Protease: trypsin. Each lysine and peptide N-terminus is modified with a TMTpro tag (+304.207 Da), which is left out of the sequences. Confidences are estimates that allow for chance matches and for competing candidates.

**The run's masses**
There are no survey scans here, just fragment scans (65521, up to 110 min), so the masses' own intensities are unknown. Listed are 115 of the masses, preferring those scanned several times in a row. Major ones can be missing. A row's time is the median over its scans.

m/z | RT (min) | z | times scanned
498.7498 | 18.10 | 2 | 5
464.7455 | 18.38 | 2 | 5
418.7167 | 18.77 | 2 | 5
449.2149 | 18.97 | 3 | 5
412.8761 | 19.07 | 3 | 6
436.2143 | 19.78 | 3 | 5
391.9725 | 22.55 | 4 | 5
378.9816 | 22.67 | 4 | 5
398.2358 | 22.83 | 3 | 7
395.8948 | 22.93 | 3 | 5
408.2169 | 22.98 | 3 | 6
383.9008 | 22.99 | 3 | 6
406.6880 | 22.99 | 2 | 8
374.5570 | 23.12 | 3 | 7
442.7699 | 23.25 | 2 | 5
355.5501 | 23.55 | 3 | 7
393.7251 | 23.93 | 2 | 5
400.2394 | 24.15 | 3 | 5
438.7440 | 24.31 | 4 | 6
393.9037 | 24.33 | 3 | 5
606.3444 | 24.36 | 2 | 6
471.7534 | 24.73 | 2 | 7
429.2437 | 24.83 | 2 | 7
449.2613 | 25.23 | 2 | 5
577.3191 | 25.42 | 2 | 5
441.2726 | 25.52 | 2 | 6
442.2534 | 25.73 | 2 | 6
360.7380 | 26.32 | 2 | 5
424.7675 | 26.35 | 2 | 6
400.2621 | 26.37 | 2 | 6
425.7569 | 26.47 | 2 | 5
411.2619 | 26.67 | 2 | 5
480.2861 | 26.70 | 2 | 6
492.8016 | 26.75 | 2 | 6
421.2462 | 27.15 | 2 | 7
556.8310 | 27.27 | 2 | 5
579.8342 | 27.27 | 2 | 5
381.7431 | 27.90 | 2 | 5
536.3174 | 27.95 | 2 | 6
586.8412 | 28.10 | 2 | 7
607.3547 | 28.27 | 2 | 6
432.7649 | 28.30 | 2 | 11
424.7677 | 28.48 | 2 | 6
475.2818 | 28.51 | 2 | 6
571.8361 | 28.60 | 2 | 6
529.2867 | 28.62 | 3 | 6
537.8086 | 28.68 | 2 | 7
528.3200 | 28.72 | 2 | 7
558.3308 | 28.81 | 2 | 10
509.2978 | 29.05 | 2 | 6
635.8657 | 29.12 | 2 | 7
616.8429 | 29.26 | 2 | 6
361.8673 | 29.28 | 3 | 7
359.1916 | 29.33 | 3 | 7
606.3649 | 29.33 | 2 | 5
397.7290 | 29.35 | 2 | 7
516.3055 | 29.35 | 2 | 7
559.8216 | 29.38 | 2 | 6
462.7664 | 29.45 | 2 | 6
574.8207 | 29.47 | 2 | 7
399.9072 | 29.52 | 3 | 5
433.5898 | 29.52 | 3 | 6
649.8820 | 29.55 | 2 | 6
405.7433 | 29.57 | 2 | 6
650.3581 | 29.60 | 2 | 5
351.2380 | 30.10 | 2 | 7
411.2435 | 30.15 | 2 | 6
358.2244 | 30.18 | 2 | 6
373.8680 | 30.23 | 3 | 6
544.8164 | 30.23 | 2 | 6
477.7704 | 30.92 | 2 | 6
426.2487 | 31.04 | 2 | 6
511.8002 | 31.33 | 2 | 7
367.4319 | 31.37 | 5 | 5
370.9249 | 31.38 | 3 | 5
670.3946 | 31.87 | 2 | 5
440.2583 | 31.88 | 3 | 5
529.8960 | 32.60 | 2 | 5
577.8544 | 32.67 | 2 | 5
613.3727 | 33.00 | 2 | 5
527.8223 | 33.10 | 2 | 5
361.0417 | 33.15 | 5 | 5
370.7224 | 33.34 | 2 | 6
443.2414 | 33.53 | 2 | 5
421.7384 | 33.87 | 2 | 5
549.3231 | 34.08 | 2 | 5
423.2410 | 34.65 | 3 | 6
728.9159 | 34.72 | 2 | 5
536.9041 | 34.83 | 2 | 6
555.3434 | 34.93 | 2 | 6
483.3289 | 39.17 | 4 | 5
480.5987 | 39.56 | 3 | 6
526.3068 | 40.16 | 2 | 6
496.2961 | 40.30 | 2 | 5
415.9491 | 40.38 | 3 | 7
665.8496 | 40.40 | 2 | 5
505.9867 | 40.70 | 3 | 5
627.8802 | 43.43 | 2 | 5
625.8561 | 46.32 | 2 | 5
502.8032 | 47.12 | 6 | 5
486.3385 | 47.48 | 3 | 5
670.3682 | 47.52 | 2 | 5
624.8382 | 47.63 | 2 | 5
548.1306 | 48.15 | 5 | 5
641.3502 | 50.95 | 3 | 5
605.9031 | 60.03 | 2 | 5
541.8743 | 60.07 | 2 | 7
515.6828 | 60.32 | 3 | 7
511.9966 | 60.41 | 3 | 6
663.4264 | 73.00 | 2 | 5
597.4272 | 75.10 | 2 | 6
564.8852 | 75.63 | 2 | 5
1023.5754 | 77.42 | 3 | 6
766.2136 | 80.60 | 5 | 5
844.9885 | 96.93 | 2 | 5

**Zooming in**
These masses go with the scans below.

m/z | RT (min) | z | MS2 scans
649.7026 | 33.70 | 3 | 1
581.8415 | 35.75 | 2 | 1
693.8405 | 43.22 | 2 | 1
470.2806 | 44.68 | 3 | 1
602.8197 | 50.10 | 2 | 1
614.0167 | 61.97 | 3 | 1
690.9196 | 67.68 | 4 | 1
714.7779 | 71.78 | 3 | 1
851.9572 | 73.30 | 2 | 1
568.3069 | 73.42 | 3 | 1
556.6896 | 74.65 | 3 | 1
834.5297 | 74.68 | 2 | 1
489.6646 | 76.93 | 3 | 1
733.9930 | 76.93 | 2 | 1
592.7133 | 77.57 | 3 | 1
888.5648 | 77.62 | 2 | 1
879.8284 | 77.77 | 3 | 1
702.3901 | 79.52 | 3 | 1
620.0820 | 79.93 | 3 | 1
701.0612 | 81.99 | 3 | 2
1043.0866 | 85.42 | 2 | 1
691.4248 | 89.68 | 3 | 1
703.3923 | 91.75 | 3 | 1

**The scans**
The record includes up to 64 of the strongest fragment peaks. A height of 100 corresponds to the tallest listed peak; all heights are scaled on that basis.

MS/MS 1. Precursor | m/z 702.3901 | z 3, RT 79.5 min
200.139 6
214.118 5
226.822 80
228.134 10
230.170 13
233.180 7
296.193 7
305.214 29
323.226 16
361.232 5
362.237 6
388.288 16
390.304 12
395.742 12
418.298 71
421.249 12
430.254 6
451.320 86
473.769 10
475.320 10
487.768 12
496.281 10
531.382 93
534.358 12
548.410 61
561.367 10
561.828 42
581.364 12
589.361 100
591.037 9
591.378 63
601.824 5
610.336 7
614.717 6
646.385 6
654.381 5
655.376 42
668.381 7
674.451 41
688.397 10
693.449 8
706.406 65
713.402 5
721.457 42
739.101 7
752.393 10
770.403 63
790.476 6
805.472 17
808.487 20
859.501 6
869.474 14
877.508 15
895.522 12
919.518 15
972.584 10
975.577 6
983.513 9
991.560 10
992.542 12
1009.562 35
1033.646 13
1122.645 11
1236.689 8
Peak annotations: {"y1 +K": 451.320, "y3 +GM[+15.9949]": 655.376, "y4 +D": 770.403, "y5 +V": 869.474, "y6 +N": 983.513, "b1 +L": 418.298, "b2 +L": 531.382, "b3 +W[+3.9949]": 721.457, "b4 +S": 808.487, "b5 +S": 895.522, "b6 +N": 1009.562, "b7 +L": 1122.645, "b8 +N": 1236.689, "y2-CH4SO": 534.358, "y3-CH4SO": 591.378, "y4-CH4SO": 706.406, "y4-H2O": 752.393, "y5-CH4SO": 805.472, "y6-CH4SO": 919.518, "b4-H2O": 790.476, "b5-H2O": 877.508, "b6-H2O": 991.560, "b6-NH3": 992.542, "a1": 390.304, "internal NL-CO": 200.139, "internal NV": 214.118, "internal NL": 228.134, "tag ion": 305.214}
Proposed peptide: LLW[+3.9949]SSNLNVDGM[+15.9949]K
Certainty: good
Competing matches: none

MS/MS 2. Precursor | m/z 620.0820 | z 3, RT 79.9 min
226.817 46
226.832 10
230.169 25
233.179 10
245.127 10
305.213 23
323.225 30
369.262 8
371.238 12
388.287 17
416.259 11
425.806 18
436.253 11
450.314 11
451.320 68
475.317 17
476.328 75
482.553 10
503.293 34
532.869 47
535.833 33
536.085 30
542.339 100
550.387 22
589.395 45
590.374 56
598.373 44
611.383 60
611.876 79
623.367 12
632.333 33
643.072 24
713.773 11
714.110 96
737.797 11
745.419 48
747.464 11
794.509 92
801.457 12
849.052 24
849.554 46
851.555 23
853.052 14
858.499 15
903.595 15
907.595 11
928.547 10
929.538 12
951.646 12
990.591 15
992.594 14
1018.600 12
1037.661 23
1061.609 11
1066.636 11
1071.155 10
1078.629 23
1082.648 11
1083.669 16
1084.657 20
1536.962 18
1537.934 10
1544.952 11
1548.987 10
Peak annotations: {"y1 +K": 451.320, "y2 +V": 550.387, "y4 +PF": 794.509, "y5 +I": 907.595, "b1^2 +K": 369.262, "b2^2 +L": 425.806, "b3 +T": 951.646, "b3^2": 476.328, "b4^2 +I": 532.869, "tag ion": 305.213}
Proposed peptide: KLTIPFVK
Certainty: firm
Competing matches: none

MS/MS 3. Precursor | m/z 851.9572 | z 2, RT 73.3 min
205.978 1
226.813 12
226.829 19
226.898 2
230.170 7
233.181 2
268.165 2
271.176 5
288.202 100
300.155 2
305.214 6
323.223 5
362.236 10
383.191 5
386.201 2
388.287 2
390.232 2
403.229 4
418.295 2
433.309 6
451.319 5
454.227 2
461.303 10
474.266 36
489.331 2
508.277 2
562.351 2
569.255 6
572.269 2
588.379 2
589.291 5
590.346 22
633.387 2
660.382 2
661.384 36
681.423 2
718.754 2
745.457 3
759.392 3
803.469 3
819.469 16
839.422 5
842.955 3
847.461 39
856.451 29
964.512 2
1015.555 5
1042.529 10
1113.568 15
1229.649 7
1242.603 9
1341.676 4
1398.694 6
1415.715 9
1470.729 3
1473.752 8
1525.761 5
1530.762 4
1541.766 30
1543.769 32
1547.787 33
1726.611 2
Peak annotations: {"y2 +LR": 288.202, "y3 +D": 403.229, "y4 +A": 474.266, "y5 +D": 589.291, "y7 +AV": 759.392, "y8 +P": 856.451, "y9 +W": 1042.529, "y10 +A": 1113.568, "y11 +E": 1242.603, "y12 +V": 1341.676, "b1 +G": 362.236, "b2 +V": 461.303, "b3 +E": 590.346, "b4 +A": 661.384, "b5 +W": 847.461, "b7 +PA": 1015.555, "b9 +VD": 1229.649, "b11 +AD": 1415.715, "y2-NH3": 271.176, "y3-NH3": 386.201, "y5-NH3": 572.269, "y8-NH3": 839.422, "a2": 433.309, "a3": 562.351, "a4": 633.387, "a5": 819.469, "precursor-H2O^2": 842.955, "internal PAV": 268.165, "internal VEA": 300.155, "internal PAVD": 383.191, "internal PAVDA": 454.227, "internal PAVDAD": 569.255, "tag ion": 305.214}
Proposed peptide: GVEAWPAVDADLR
Certainty: firm
Competing matches: none

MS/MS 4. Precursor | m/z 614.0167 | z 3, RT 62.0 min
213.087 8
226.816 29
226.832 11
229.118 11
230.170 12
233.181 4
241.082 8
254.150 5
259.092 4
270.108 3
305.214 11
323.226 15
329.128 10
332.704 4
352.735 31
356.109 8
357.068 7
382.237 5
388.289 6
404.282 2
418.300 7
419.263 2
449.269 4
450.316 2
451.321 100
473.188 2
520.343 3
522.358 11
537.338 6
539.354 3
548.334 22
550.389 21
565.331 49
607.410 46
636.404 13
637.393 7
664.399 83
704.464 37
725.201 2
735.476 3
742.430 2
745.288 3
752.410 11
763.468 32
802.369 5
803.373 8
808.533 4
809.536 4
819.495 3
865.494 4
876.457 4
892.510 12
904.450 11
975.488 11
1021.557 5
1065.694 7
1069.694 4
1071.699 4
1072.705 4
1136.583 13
Peak annotations: {"y1 +K": 451.321, "y2 +V": 550.389, "y3 +G": 607.410, "y4 +P": 704.464, "y4^2": 352.735, "y5 +D": 819.495, "b2 +PY": 565.331, "b3 +V": 664.399, "b4 +V": 763.468, "b5 +E": 892.510, "b6 +E": 1021.557, "b7 +D": 1136.583, "a2": 537.338, "a3": 636.404, "a4": 735.476, "internal DP": 213.087, "internal VE": 229.118, "internal EE-H2O": 241.082, "internal PGV": 254.150, "internal EE": 259.092, "internal DPG": 270.108, "internal VEED": 473.188, "tag ion": 305.214}
Proposed peptide: PYVVEEDPGVK
Certainty: firm
Competing matches: none

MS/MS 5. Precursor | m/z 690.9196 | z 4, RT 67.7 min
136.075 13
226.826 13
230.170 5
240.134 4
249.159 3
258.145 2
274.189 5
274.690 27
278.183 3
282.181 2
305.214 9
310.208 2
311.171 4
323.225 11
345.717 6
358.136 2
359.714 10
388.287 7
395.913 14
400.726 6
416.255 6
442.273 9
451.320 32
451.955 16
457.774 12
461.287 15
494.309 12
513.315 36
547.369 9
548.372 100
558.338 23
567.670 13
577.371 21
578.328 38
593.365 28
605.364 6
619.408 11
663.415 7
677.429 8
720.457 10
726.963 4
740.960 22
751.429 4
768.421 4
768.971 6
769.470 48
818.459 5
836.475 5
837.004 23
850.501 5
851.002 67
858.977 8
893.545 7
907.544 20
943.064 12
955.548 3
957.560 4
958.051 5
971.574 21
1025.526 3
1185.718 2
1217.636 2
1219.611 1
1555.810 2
Peak annotations: {"y1 +K": 451.320, "y2 +P": 548.372, "y2^2": 274.690, "y3 +A": 619.408, "y3^2": 310.208, "y4 +T": 720.457, "b5": 1185.718, "b5^2": 593.365, "b5^3": 395.913, "b7^3 +PV": 461.287, "b8^2 +V": 740.960, "b8^3": 494.309, "b9^2 +G": 769.470, "b9^3": 513.315, "b10^2 +Y": 851.002, "b10^3": 567.670, "b11^2 +I": 907.544, "b11^3": 605.364, "b12^2 +A": 943.064, "b13^2 +G": 971.574, "internal GVT-H2O": 240.134, "internal GVT": 258.145, "Y immonium": 136.075, "tag ion": 305.214}
Proposed peptide: EHVT[-18.0106]KPVVGYIAGVTAPK
Certainty: tentative
Competing matches: E[-18.0106]HVTKPVVGYIAGVTAPK [speculative]

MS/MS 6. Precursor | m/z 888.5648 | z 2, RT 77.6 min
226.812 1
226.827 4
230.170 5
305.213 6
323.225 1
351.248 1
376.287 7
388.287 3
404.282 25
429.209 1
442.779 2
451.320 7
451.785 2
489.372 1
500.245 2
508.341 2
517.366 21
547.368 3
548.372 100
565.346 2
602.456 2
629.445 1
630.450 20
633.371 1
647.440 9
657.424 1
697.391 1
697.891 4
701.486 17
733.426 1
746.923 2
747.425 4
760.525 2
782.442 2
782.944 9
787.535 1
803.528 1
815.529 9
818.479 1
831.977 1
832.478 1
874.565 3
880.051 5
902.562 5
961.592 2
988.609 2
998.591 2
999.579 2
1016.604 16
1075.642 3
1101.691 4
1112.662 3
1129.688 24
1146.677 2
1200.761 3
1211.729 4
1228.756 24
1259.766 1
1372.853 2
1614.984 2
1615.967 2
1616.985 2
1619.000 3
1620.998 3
Peak annotations: {"y1 +K": 451.320, "y2 +P": 548.372, "y3 +V": 647.440, "y4 +L": 760.525, "y5 +N": 874.565, "y6 +S": 961.592, "y7 +N": 1075.642, "y8 +A": 1146.677, "y9 +L": 1259.766, "y10 +L": 1372.853, "b1 +V": 404.282, "b2 +L": 517.366, "b3 +L": 630.450, "b4 +A": 701.486, "b5 +N": 815.529, "b6 +S": 902.562, "b7 +N": 1016.604, "b8 +L": 1129.688, "b9 +V": 1228.756, "b7-H2O": 998.591, "b7-NH3": 999.579, "b8-NH3": 1112.662, "b9-NH3": 1211.729, "a1": 376.287, "a2": 489.372, "a3": 602.456, "a5": 787.535, "a7": 988.609, "a8": 1101.691, "a9": 1200.761, "precursor-NH3^2": 880.051, "internal NSNL": 429.209, "tag ion": 305.213}
Proposed peptide: VLLANSNLVPK
Certainty: firm
Competing matches: none

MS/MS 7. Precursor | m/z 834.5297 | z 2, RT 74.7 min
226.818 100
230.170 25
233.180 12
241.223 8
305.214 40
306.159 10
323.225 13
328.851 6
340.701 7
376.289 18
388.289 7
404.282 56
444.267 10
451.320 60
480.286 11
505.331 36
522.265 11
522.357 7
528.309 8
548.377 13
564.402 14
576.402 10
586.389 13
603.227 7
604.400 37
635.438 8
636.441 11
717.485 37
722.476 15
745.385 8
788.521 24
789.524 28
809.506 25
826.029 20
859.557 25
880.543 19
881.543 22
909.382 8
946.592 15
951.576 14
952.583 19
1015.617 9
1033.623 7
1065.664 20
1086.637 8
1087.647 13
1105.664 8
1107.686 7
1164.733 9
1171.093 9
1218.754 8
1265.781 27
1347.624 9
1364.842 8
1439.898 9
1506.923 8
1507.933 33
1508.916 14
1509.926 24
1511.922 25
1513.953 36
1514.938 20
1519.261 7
Peak annotations: {"y1 +K": 451.320, "y2 +L": 564.402, "y3 +A": 635.438, "y4 +S": 722.476, "y5 +S": 809.506, "y6 +A": 880.543, "y7 +A": 951.576, "b1 +V": 404.282, "b2 +T": 505.331, "b3 +V": 604.400, "b4 +L": 717.485, "b5 +A": 788.521, "b6 +A": 859.557, "b7 +S": 946.592, "b8 +S": 1033.623, "b3-H2O": 586.389, "b8-H2O": 1015.617, "b9-H2O": 1086.637, "a1": 376.289, "a3": 576.402, "precursor-NH3^2": 826.029, "tag ion": 305.214}
Proposed peptide: VTVLAASSALK
Certainty: firm
Competing matches: none

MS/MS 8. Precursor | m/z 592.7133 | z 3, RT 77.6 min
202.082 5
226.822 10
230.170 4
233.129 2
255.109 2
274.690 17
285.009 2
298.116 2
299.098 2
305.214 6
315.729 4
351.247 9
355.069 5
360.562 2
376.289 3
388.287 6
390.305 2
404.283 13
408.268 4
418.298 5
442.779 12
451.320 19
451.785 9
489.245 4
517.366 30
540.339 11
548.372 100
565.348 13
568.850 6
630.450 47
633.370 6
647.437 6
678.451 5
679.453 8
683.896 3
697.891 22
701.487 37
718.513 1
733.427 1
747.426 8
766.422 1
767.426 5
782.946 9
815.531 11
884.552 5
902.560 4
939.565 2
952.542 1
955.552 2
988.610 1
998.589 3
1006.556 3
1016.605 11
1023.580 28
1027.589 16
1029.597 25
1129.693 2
The same neutral mass as scan 6, at another charge and at about the same time. The peaks in common include that scan's b4, b5, b6, b7, b8, y1, y2 and y3.
Peak annotations: {"y1 +K": 451.320, "y2 +P": 548.372, "y2^2": 274.690, "y3 +V": 647.437, "b1 +V": 404.283, "b2 +L": 517.366, "b3 +L": 630.450, "b4 +A": 701.487, "b5 +N": 815.531, "b6 +S": 902.560, "b7 +N": 1016.605, "b8 +L": 1129.693, "b6-H2O": 884.552, "b7-H2O": 998.589, "a1": 376.289, "a7": 988.610, "internal NS": 202.082, "tag ion": 305.214}
Proposed peptide: VLLANSNLVPK
Certainty: firm
Competing matches: none

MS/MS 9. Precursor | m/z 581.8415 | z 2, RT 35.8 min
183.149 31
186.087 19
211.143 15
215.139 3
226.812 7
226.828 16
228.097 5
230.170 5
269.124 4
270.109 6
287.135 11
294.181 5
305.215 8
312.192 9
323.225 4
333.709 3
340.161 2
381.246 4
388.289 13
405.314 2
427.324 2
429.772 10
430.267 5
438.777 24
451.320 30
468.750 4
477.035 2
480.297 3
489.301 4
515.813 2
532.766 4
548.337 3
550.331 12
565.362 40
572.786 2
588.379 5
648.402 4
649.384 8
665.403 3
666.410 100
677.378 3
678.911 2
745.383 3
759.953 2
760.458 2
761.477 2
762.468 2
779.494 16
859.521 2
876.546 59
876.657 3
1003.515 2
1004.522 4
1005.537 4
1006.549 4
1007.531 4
Peak annotations: no ion series assigned
Proposed peptide: none found

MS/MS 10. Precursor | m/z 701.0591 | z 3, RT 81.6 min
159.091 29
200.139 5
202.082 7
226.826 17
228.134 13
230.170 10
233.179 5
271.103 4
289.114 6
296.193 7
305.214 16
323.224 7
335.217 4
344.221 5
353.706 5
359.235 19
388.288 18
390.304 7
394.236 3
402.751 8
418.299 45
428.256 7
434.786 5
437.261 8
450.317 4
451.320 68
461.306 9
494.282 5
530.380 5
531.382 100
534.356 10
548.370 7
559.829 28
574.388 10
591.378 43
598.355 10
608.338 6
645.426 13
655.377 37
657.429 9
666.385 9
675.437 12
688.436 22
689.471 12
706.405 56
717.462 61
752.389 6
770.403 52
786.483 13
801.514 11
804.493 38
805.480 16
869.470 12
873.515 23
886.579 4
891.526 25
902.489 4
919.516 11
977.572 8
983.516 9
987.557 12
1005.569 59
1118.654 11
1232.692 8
Against scan 1, this peptide measures about 3.99 Da lighter. Shared peaks include scan 1's b1, b2, y1, y3, y4, y5 and y6. Shifted by that mass: that scan's b3 to 717.462, b4 to 804.493, b5 to 891.526, b6 to 1005.569, b7 to 1118.654.
Peak annotations: {"y1 +K": 451.320, "y2 +M[+15.9949]": 598.355, "y3 +G": 655.377, "y4 +D": 770.403, "y5 +V": 869.470, "y6 +N": 983.516, "b1 +L": 418.299, "b2 +L": 531.382, "b3 +W": 717.462, "b4 +S": 804.493, "b5 +S": 891.526, "b6 +N": 1005.569, "b7 +L": 1118.654, "b8 +N": 1232.692, "y2-CH4SO": 534.356, "y3-CH4SO": 591.378, "y4-CH4SO": 706.405, "y4-H2O": 752.389, "y6-CH4SO": 919.516, "b4-H2O": 786.483, "b5-H2O": 873.515, "b6-H2O": 987.557, "a1": 390.304, "a3": 689.471, "a6": 977.572, "internal NL-CO": 200.139, "internal SN": 202.082, "internal NL": 228.134, "internal SSN-H2O": 271.103, "internal SSN": 289.114, "W immonium": 159.091, "tag ion": 305.214}
Proposed peptide: LLWSSNLNVDGM[+15.9949]K
Certainty: firm
Competing matches: none

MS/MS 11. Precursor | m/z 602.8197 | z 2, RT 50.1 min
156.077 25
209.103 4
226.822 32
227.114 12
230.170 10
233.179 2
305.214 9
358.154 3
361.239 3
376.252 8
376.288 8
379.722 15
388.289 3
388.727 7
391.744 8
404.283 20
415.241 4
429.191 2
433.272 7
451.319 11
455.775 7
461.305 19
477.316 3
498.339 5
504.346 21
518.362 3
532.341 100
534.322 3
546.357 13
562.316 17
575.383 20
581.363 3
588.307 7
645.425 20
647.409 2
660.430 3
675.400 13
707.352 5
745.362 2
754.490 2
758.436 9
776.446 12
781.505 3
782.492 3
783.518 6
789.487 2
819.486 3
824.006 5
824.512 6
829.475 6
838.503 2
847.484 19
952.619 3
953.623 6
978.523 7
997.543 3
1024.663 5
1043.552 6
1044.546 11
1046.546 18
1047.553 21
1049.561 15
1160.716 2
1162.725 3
Peak annotations: {"y1 +H": 156.077, "y2 +A": 227.114, "y3 +M": 358.154, "y4 +A": 429.191, "b1 +A": 376.252, "b2 +G": 433.272, "b3 +E": 562.316, "b4 +I": 675.400, "b5 +T": 776.446, "b6 +A": 847.484, "b7 +M": 978.523, "b8 +A": 1049.561, "y2-H2O": 209.103, "b5-H2O": 758.436, "b6-H2O": 829.475, "a3": 534.322, "a4": 647.409, "a6": 819.486, "tag ion": 305.214}
Proposed peptide: AGEITAMAH
Certainty: firm
Competing matches: none

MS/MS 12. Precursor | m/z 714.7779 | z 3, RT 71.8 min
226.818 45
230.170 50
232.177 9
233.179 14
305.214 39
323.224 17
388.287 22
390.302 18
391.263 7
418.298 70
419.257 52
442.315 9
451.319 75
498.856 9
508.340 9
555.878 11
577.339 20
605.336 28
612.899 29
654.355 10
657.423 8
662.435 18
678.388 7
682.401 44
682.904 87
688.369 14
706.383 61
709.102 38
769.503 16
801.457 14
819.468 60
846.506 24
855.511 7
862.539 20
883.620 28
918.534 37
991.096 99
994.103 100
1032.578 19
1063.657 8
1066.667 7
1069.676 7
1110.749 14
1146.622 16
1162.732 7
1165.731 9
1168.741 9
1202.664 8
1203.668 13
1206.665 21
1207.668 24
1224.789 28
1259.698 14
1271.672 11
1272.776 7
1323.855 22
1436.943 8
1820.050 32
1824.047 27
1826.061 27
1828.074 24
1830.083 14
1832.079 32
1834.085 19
Peak annotations: {"y1 +K": 451.319, "y2 +K": 883.620, "y2^2": 442.315, "y3^2 +L": 498.856, "y4 +N": 1110.749, "y4^2": 555.878, "y5 +N": 1224.789, "y5^2": 612.899, "y6 +V": 1323.855, "y6^2": 662.435, "y7 +I": 1436.943, "y8^2 +T": 769.503, "y9^2 +W": 862.539, "b1 +N": 419.257, "b2 +W": 605.336, "b3 +T": 706.383, "b4 +I": 819.468, "b5 +V": 918.534, "b6 +N": 1032.578, "b7 +N": 1146.622, "b8 +L": 1259.698, "b9^2 +K": 846.506, "b3-H2O": 688.369, "b4-H2O": 801.457, "a1": 391.263, "a2": 577.339, "a3": 678.388, "precursor-NH3^3": 709.102, "tag ion": 305.214}
Proposed peptide: NWTIVNNLKK
Certainty: firm
Competing matches: none

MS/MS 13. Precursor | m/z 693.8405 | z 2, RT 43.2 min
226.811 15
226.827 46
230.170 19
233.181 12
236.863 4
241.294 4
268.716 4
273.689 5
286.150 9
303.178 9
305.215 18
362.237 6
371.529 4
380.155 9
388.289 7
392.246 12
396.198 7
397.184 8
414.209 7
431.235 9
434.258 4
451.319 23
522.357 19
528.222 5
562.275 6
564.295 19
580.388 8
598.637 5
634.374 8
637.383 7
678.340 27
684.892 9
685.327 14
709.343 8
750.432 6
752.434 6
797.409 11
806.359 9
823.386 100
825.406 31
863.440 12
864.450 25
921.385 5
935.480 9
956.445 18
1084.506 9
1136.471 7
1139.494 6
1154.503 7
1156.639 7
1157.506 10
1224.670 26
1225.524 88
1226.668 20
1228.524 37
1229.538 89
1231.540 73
Peak annotations: {"y2 +QR": 303.178, "y3 +Q": 431.235, "y4 +M": 562.275, "y5 +F": 709.343, "y6 +N": 823.386, "b1 +G": 362.237, "b3 +SD": 564.295, "b4 +N": 678.340, "b5 +F": 825.406, "b6 +M": 956.445, "b7 +Q": 1084.506, "y2-NH3": 286.150, "y3-NH3": 414.209, "y6-NH3": 806.359, "y7-NH3": 921.385, "a5": 797.409, "precursor-NH3^2": 685.327, "tag ion": 305.215}
Proposed peptide: GSDNFMQQR
Certainty: firm
Competing matches: none

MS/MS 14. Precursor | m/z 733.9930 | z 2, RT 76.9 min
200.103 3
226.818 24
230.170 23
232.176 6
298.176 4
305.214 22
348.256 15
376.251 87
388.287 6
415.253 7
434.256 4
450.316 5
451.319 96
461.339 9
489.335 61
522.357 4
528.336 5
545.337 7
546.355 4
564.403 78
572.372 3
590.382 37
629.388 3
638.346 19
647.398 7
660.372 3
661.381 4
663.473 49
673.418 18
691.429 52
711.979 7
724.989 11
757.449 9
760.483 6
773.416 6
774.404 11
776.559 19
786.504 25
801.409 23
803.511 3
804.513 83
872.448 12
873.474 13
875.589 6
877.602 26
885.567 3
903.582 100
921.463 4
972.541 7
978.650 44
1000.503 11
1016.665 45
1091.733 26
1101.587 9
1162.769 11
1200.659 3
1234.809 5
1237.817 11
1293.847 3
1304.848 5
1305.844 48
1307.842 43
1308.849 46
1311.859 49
Peak annotations: {"y1 +K": 451.319, "y2 +I": 564.403, "y3 +V": 663.473, "y4 +L": 776.559, "y5 +T": 877.602, "y6 +T": 978.650, "y7 +I": 1091.733, "b1 +A": 376.251, "b2 +I": 489.335, "b3 +T": 590.382, "b4 +T": 691.429, "b5 +L": 804.513, "b6 +V": 903.582, "b7 +I": 1016.665, "b3-H2O": 572.372, "b4-H2O": 673.418, "b5-H2O": 786.504, "b6-H2O": 885.567, "a1": 348.256, "a2": 461.339, "a6": 875.589, "precursor-H2O^2": 724.989, "internal TTLV": 415.253, "tag ion": 305.214}
Proposed peptide: AITTLVIK
Certainty: firm
Competing matches: none
Looks chimeric with: EFGYAQVEVVNDSALVR, 3+, precursor 734.06. Ions: y5 545.337, b3 638.346, y7 774.404, b4 801.409, b5 872.448, y8 873.474, y9 972.541, b6 1000.503, y10 1101.587, y11 1200.659

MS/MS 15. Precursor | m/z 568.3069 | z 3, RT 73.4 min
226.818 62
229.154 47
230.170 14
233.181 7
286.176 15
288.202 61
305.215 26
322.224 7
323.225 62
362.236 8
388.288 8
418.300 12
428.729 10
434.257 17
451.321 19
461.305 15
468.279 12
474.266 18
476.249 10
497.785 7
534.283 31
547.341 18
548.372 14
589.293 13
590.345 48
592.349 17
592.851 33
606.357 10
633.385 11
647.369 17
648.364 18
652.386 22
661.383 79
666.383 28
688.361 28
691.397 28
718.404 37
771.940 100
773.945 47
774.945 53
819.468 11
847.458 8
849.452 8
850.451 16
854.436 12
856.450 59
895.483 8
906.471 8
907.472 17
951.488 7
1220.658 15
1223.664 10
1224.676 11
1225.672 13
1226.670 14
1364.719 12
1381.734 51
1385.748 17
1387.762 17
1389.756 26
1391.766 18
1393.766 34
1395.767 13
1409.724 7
The same neutral mass as scan 3, in a different charge state and at about the same time. Recurring here: scan 3's b2, b3, b4, b5, y2, y4, y5 and y8.
Peak annotations: {"y2 +LR": 288.202, "y4 +AD": 474.266, "y5 +D": 589.293, "y6 +V": 688.361, "y8 +PA": 856.450, "y8^2": 428.729, "b1 +G": 362.236, "b2 +V": 461.305, "b3 +E": 590.345, "b4 +A": 661.383, "b5 +W": 847.458, "a4": 633.385, "a5": 819.468, "tag ion": 305.215}
Proposed peptide: GVEAWPAVDADLR
Certainty: firm
Competing matches: none

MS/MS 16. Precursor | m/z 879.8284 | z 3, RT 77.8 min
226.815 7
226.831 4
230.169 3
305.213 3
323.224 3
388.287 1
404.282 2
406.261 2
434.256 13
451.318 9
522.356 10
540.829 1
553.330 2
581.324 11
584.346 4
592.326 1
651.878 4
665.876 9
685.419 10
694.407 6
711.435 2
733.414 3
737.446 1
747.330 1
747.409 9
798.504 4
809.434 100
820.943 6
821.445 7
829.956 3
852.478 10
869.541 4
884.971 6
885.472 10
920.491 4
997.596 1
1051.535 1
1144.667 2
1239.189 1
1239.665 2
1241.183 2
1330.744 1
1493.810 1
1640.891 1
Peak annotations: no ion series assigned
Proposed peptide: no peptide assigned

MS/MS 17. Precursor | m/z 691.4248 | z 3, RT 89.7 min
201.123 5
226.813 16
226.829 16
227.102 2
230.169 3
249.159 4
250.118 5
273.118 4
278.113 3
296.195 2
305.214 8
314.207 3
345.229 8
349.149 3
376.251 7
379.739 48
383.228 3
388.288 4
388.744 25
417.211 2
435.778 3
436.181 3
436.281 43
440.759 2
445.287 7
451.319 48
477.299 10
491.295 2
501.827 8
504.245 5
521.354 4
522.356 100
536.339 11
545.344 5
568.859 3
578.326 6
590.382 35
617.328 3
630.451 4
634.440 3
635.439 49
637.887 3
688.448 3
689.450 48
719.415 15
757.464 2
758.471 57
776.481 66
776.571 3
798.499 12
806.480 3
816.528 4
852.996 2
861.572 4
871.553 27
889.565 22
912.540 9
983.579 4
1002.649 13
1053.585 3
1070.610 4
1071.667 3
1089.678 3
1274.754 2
Peak annotations: {"y1 +K": 451.319, "y2 +A": 522.356, "y3 +I": 635.439, "y4 +Y": 798.499, "y5 +N": 912.540, "y6 +A": 983.579, "y7 +S": 1070.610, "b1 +A": 376.251, "b2 +T": 477.299, "b3 +L": 590.382, "b4 +V": 689.450, "b5 +S": 776.481, "b6 +I": 889.565, "b7 +L": 1002.649, "b8 +S": 1089.678, "b10 +AN": 1274.754, "y7-NH3": 1053.585, "b5-H2O": 758.471, "b6-H2O": 871.553, "b8-H2O": 1071.667, "a6": 861.572, "internal SI": 201.123, "internal NY-CO": 250.118, "internal SAN": 273.118, "internal NY": 278.113, "internal TLV-H2O": 296.195, "internal TLV": 314.207, "internal ANY": 349.149, "internal SANY": 436.181, "tag ion": 305.214}
Proposed peptide: ATLVSILSANYIAK
Certainty: firm
Competing matches: none

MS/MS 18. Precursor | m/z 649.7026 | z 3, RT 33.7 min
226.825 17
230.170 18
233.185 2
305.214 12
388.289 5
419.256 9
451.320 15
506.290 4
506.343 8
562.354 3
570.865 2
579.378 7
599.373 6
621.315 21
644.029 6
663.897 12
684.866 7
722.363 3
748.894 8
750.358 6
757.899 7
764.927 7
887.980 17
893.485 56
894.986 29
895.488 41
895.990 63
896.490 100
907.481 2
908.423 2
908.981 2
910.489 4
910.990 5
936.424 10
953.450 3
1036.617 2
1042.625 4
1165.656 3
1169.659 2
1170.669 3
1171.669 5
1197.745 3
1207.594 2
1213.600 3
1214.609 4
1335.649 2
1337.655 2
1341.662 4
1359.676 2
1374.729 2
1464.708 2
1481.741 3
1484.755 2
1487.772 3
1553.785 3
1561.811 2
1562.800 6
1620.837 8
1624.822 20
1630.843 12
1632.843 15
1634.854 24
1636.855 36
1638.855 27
Peak annotations: {"y1 +K": 451.320, "y2 +Q": 579.378, "y3^2 +K": 506.343, "y4^2 +E": 570.865, "y5 +G": 1197.745, "y5^2": 599.373, "y6^2 +E": 663.897, "y8^2 +SD": 764.927, "b1 +N": 419.256, "b2 +S": 506.290, "b3 +D": 621.315, "b4 +E": 750.358, "b6 +GE": 936.424, "b7^2 +K": 684.866, "b8^2 +Q": 748.894, "y2-NH3": 562.354, "a4": 722.363, "a6": 908.423, "precursor-NH3^3": 644.029, "tag ion": 305.214}
Proposed peptide: NSDEGEKQK
Certainty: firm
Competing matches: none

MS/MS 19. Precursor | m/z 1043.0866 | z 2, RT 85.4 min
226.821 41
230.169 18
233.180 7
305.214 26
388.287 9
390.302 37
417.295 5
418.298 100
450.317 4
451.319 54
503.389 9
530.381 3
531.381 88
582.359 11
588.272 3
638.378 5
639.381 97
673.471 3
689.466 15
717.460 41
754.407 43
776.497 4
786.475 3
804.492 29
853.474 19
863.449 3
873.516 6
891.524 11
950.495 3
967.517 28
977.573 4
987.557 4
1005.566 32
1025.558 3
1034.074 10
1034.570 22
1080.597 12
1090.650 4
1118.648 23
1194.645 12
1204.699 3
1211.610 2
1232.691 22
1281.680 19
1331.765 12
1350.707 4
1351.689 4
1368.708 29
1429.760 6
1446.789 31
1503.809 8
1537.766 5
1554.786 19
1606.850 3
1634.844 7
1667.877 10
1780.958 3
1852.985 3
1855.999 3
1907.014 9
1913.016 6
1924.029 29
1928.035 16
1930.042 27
Against scan 10, the neutral mass is about 16.00 Da lighter. The peaks in common include that scan's b2, b3, b4, b5, b6, b7, b8 and y1. Shifted by that mass: that scan's y2 to 582.359, y3 to 639.381, y4 to 754.407, y5 to 853.474, y6 to 967.517.
Peak annotations: {"y1 +K": 451.319, "y2 +M": 582.359, "y3 +G": 639.381, "y4 +D": 754.407, "y5 +V": 853.474, "y6 +N": 967.517, "y7 +L": 1080.597, "y8 +N": 1194.645, "y9 +S": 1281.680, "y10 +S": 1368.708, "y11 +W": 1554.786, "y12 +L": 1667.877, "b1 +L": 418.298, "b2 +L": 531.381, "b3 +W": 717.460, "b4 +S": 804.492, "b5 +S": 891.524, "b6 +N": 1005.566, "b7 +L": 1118.648, "b8 +N": 1232.691, "b9 +V": 1331.765, "b10 +D": 1446.789, "b11 +G": 1503.809, "b12 +M": 1634.844, "y6-NH3": 950.495, "y10-H2O": 1350.707, "y10-NH3": 1351.689, "y11-NH3": 1537.766, "b4-H2O": 786.475, "b5-H2O": 873.516, "b6-H2O": 987.557, "b10-NH3": 1429.760, "a1": 390.302, "a2": 503.389, "a3": 689.466, "a4": 776.497, "a6": 977.573, "a7": 1090.650, "a8": 1204.699, "a12": 1606.850, "precursor-H2O^2": 1034.074, "precursor-NH3^2": 1034.570, "tag ion": 305.214}
Proposed peptide: LLWSSNLNVDGMK
Certainty: firm
Competing matches: none

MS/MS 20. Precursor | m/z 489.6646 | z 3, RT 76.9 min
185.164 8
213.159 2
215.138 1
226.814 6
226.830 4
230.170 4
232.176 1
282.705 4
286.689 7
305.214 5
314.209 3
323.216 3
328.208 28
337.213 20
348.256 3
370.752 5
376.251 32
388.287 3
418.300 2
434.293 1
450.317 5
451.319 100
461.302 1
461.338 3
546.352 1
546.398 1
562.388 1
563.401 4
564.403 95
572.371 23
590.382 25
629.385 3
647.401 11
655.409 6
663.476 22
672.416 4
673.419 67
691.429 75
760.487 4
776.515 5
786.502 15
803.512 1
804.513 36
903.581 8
The same neutral mass as scan 14, at another charge and at about the same time. Shared peaks include that scan's b1, b3, b4, b5, b6, y1, y2 and y3.
Peak annotations: {"y1 +K": 451.319, "y2 +I": 564.403, "y2^2": 282.705, "y3 +V": 663.476, "b1 +A": 376.251, "b3 +IT": 590.382, "b4 +T": 691.429, "b5 +L": 804.513, "b6 +V": 903.581, "y1-NH3": 434.293, "b3-H2O": 572.371, "b4-H2O": 673.419, "b5-H2O": 786.502, "a1": 348.256, "a2": 461.338, "a3": 562.388, "a5": 776.515, "internal LV-CO": 185.164, "internal LV": 213.159, "internal IT": 215.138, "internal TLV": 314.209, "tag ion": 305.214}
Proposed peptide: AITTLVIK
Certainty: firm
Competing matches: none

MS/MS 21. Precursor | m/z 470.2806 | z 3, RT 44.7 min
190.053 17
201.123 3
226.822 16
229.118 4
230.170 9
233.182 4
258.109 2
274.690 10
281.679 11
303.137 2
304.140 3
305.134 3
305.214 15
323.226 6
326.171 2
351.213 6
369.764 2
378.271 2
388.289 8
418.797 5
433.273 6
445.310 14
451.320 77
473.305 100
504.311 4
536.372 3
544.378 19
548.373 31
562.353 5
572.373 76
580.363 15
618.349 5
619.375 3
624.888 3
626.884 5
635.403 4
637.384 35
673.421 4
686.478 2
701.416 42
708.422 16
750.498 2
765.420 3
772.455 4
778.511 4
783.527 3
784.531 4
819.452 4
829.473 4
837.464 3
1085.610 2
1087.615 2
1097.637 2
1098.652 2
Peak annotations: {"y1 +K": 451.320, "y2 +E": 580.363, "y3 +G": 637.384, "y4 +A": 708.422, "y5 +E": 837.464, "b2 +PA": 473.305, "b3 +V": 572.373, "b4 +E": 701.416, "b5 +A": 772.455, "b6 +G": 829.473, "y2-H2O": 562.353, "y2-H2O^2": 281.679, "y3-H2O": 619.375, "y5-H2O": 819.452, "a2": 445.310, "a3": 544.378, "a4": 673.421, "internal VE-CO": 201.123, "internal VE": 229.118, "internal EAG": 258.109, "tag ion": 305.214}
Proposed peptide: PAVEAGEK
Certainty: firm
Competing matches: none

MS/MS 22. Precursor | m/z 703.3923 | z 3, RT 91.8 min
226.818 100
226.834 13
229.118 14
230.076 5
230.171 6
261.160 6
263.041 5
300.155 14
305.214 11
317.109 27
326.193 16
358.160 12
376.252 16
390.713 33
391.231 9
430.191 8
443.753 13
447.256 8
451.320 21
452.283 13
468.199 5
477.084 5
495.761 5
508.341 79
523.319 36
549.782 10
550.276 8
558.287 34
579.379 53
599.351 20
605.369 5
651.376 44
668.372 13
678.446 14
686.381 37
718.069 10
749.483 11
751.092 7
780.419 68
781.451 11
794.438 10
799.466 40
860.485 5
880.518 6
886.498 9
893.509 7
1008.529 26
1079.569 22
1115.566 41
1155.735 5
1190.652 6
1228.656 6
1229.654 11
Peak annotations: {"y1 +K": 451.320, "y2 +G": 508.341, "y3 +A": 579.379, "y4 +V": 678.446, "y5 +A": 749.483, "y6 +M": 880.518, "b1 +F": 452.283, "b2 +F": 599.351, "b3 +S": 686.381, "b4 +I": 799.466, "b5 +S": 886.498, "b7 +ND": 1115.566, "b8 +L": 1228.656, "b3-H2O": 668.372, "b4-H2O": 781.451, "internal SND": 317.109, "internal ISND": 430.191, "tag ion": 305.214}
Proposed peptide: FFSISNDLMAVAGK
Certainty: firm
Competing matches: none

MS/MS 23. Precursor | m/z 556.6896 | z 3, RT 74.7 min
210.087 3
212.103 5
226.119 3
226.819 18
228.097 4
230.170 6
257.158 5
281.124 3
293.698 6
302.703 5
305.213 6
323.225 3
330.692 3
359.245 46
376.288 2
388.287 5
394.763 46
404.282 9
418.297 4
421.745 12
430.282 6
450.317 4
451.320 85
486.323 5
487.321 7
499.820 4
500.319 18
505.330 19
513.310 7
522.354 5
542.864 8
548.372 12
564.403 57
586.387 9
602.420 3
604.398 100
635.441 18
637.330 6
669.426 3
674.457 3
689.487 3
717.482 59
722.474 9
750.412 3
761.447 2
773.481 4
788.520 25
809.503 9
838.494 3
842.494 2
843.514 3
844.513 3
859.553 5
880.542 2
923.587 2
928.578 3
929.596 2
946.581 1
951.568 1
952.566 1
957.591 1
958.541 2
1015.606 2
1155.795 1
Same neutral mass as scan 7, in a different charge state and at about the same time. Recurring here: that scan's b6, b7, y1, y2, y3, y4, y5 and y6.
Peak annotations: {"y1 +K": 451.320, "y2 +L": 564.403, "y3 +A": 635.441, "y4 +S": 722.474, "y5 +S": 809.503, "y6 +A": 880.542, "b1 +V": 404.282, "b2 +T": 505.330, "b3 +V": 604.398, "b4 +L": 717.482, "b5 +A": 788.520, "b6 +A": 859.553, "b7 +S": 946.581, "b2-H2O": 487.321, "b3-H2O": 586.387, "b7-H2O": 928.578, "b8-H2O": 1015.606, "a1": 376.288, "a4": 689.487, "tag ion": 305.213}
Proposed peptide: VTVLAASSALK
Certainty: firm
Competing matches: none

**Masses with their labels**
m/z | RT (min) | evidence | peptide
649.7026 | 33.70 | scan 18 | NSDEGEKQK
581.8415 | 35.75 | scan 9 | not assigned
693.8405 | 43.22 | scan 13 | GSDNFMQQR
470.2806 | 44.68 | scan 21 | PAVEAGEK
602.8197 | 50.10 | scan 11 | AGEITAMAH
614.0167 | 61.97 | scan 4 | PYVVEEDPGVK
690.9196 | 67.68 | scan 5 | EHVT[-18.0106]KPVVGYIAGVTAPK (site uncertain)
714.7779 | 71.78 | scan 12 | NWTIVNNLKK
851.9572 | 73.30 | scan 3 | GVEAWPAVDADLR
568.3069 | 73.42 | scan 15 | GVEAWPAVDADLR
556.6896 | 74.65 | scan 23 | VTVLAASSALK
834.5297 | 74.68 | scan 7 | VTVLAASSALK
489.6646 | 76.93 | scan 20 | AITTLVIK
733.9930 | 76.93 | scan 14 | AITTLVIK
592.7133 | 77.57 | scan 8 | VLLANSNLVPK
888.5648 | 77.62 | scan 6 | VLLANSNLVPK
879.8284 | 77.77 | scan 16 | not assigned
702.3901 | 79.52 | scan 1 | LLW[+3.9949]SSNLNVDGM[+15.9949]K
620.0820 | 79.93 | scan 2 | KLTIPFVK
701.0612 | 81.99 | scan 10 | LLWSSNLNVDGM[+15.9949]K
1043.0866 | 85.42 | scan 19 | LLWSSNLNVDGMK
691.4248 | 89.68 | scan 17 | ATLVSILSANYIAK
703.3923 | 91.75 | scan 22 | FFSISNDLMAVAGK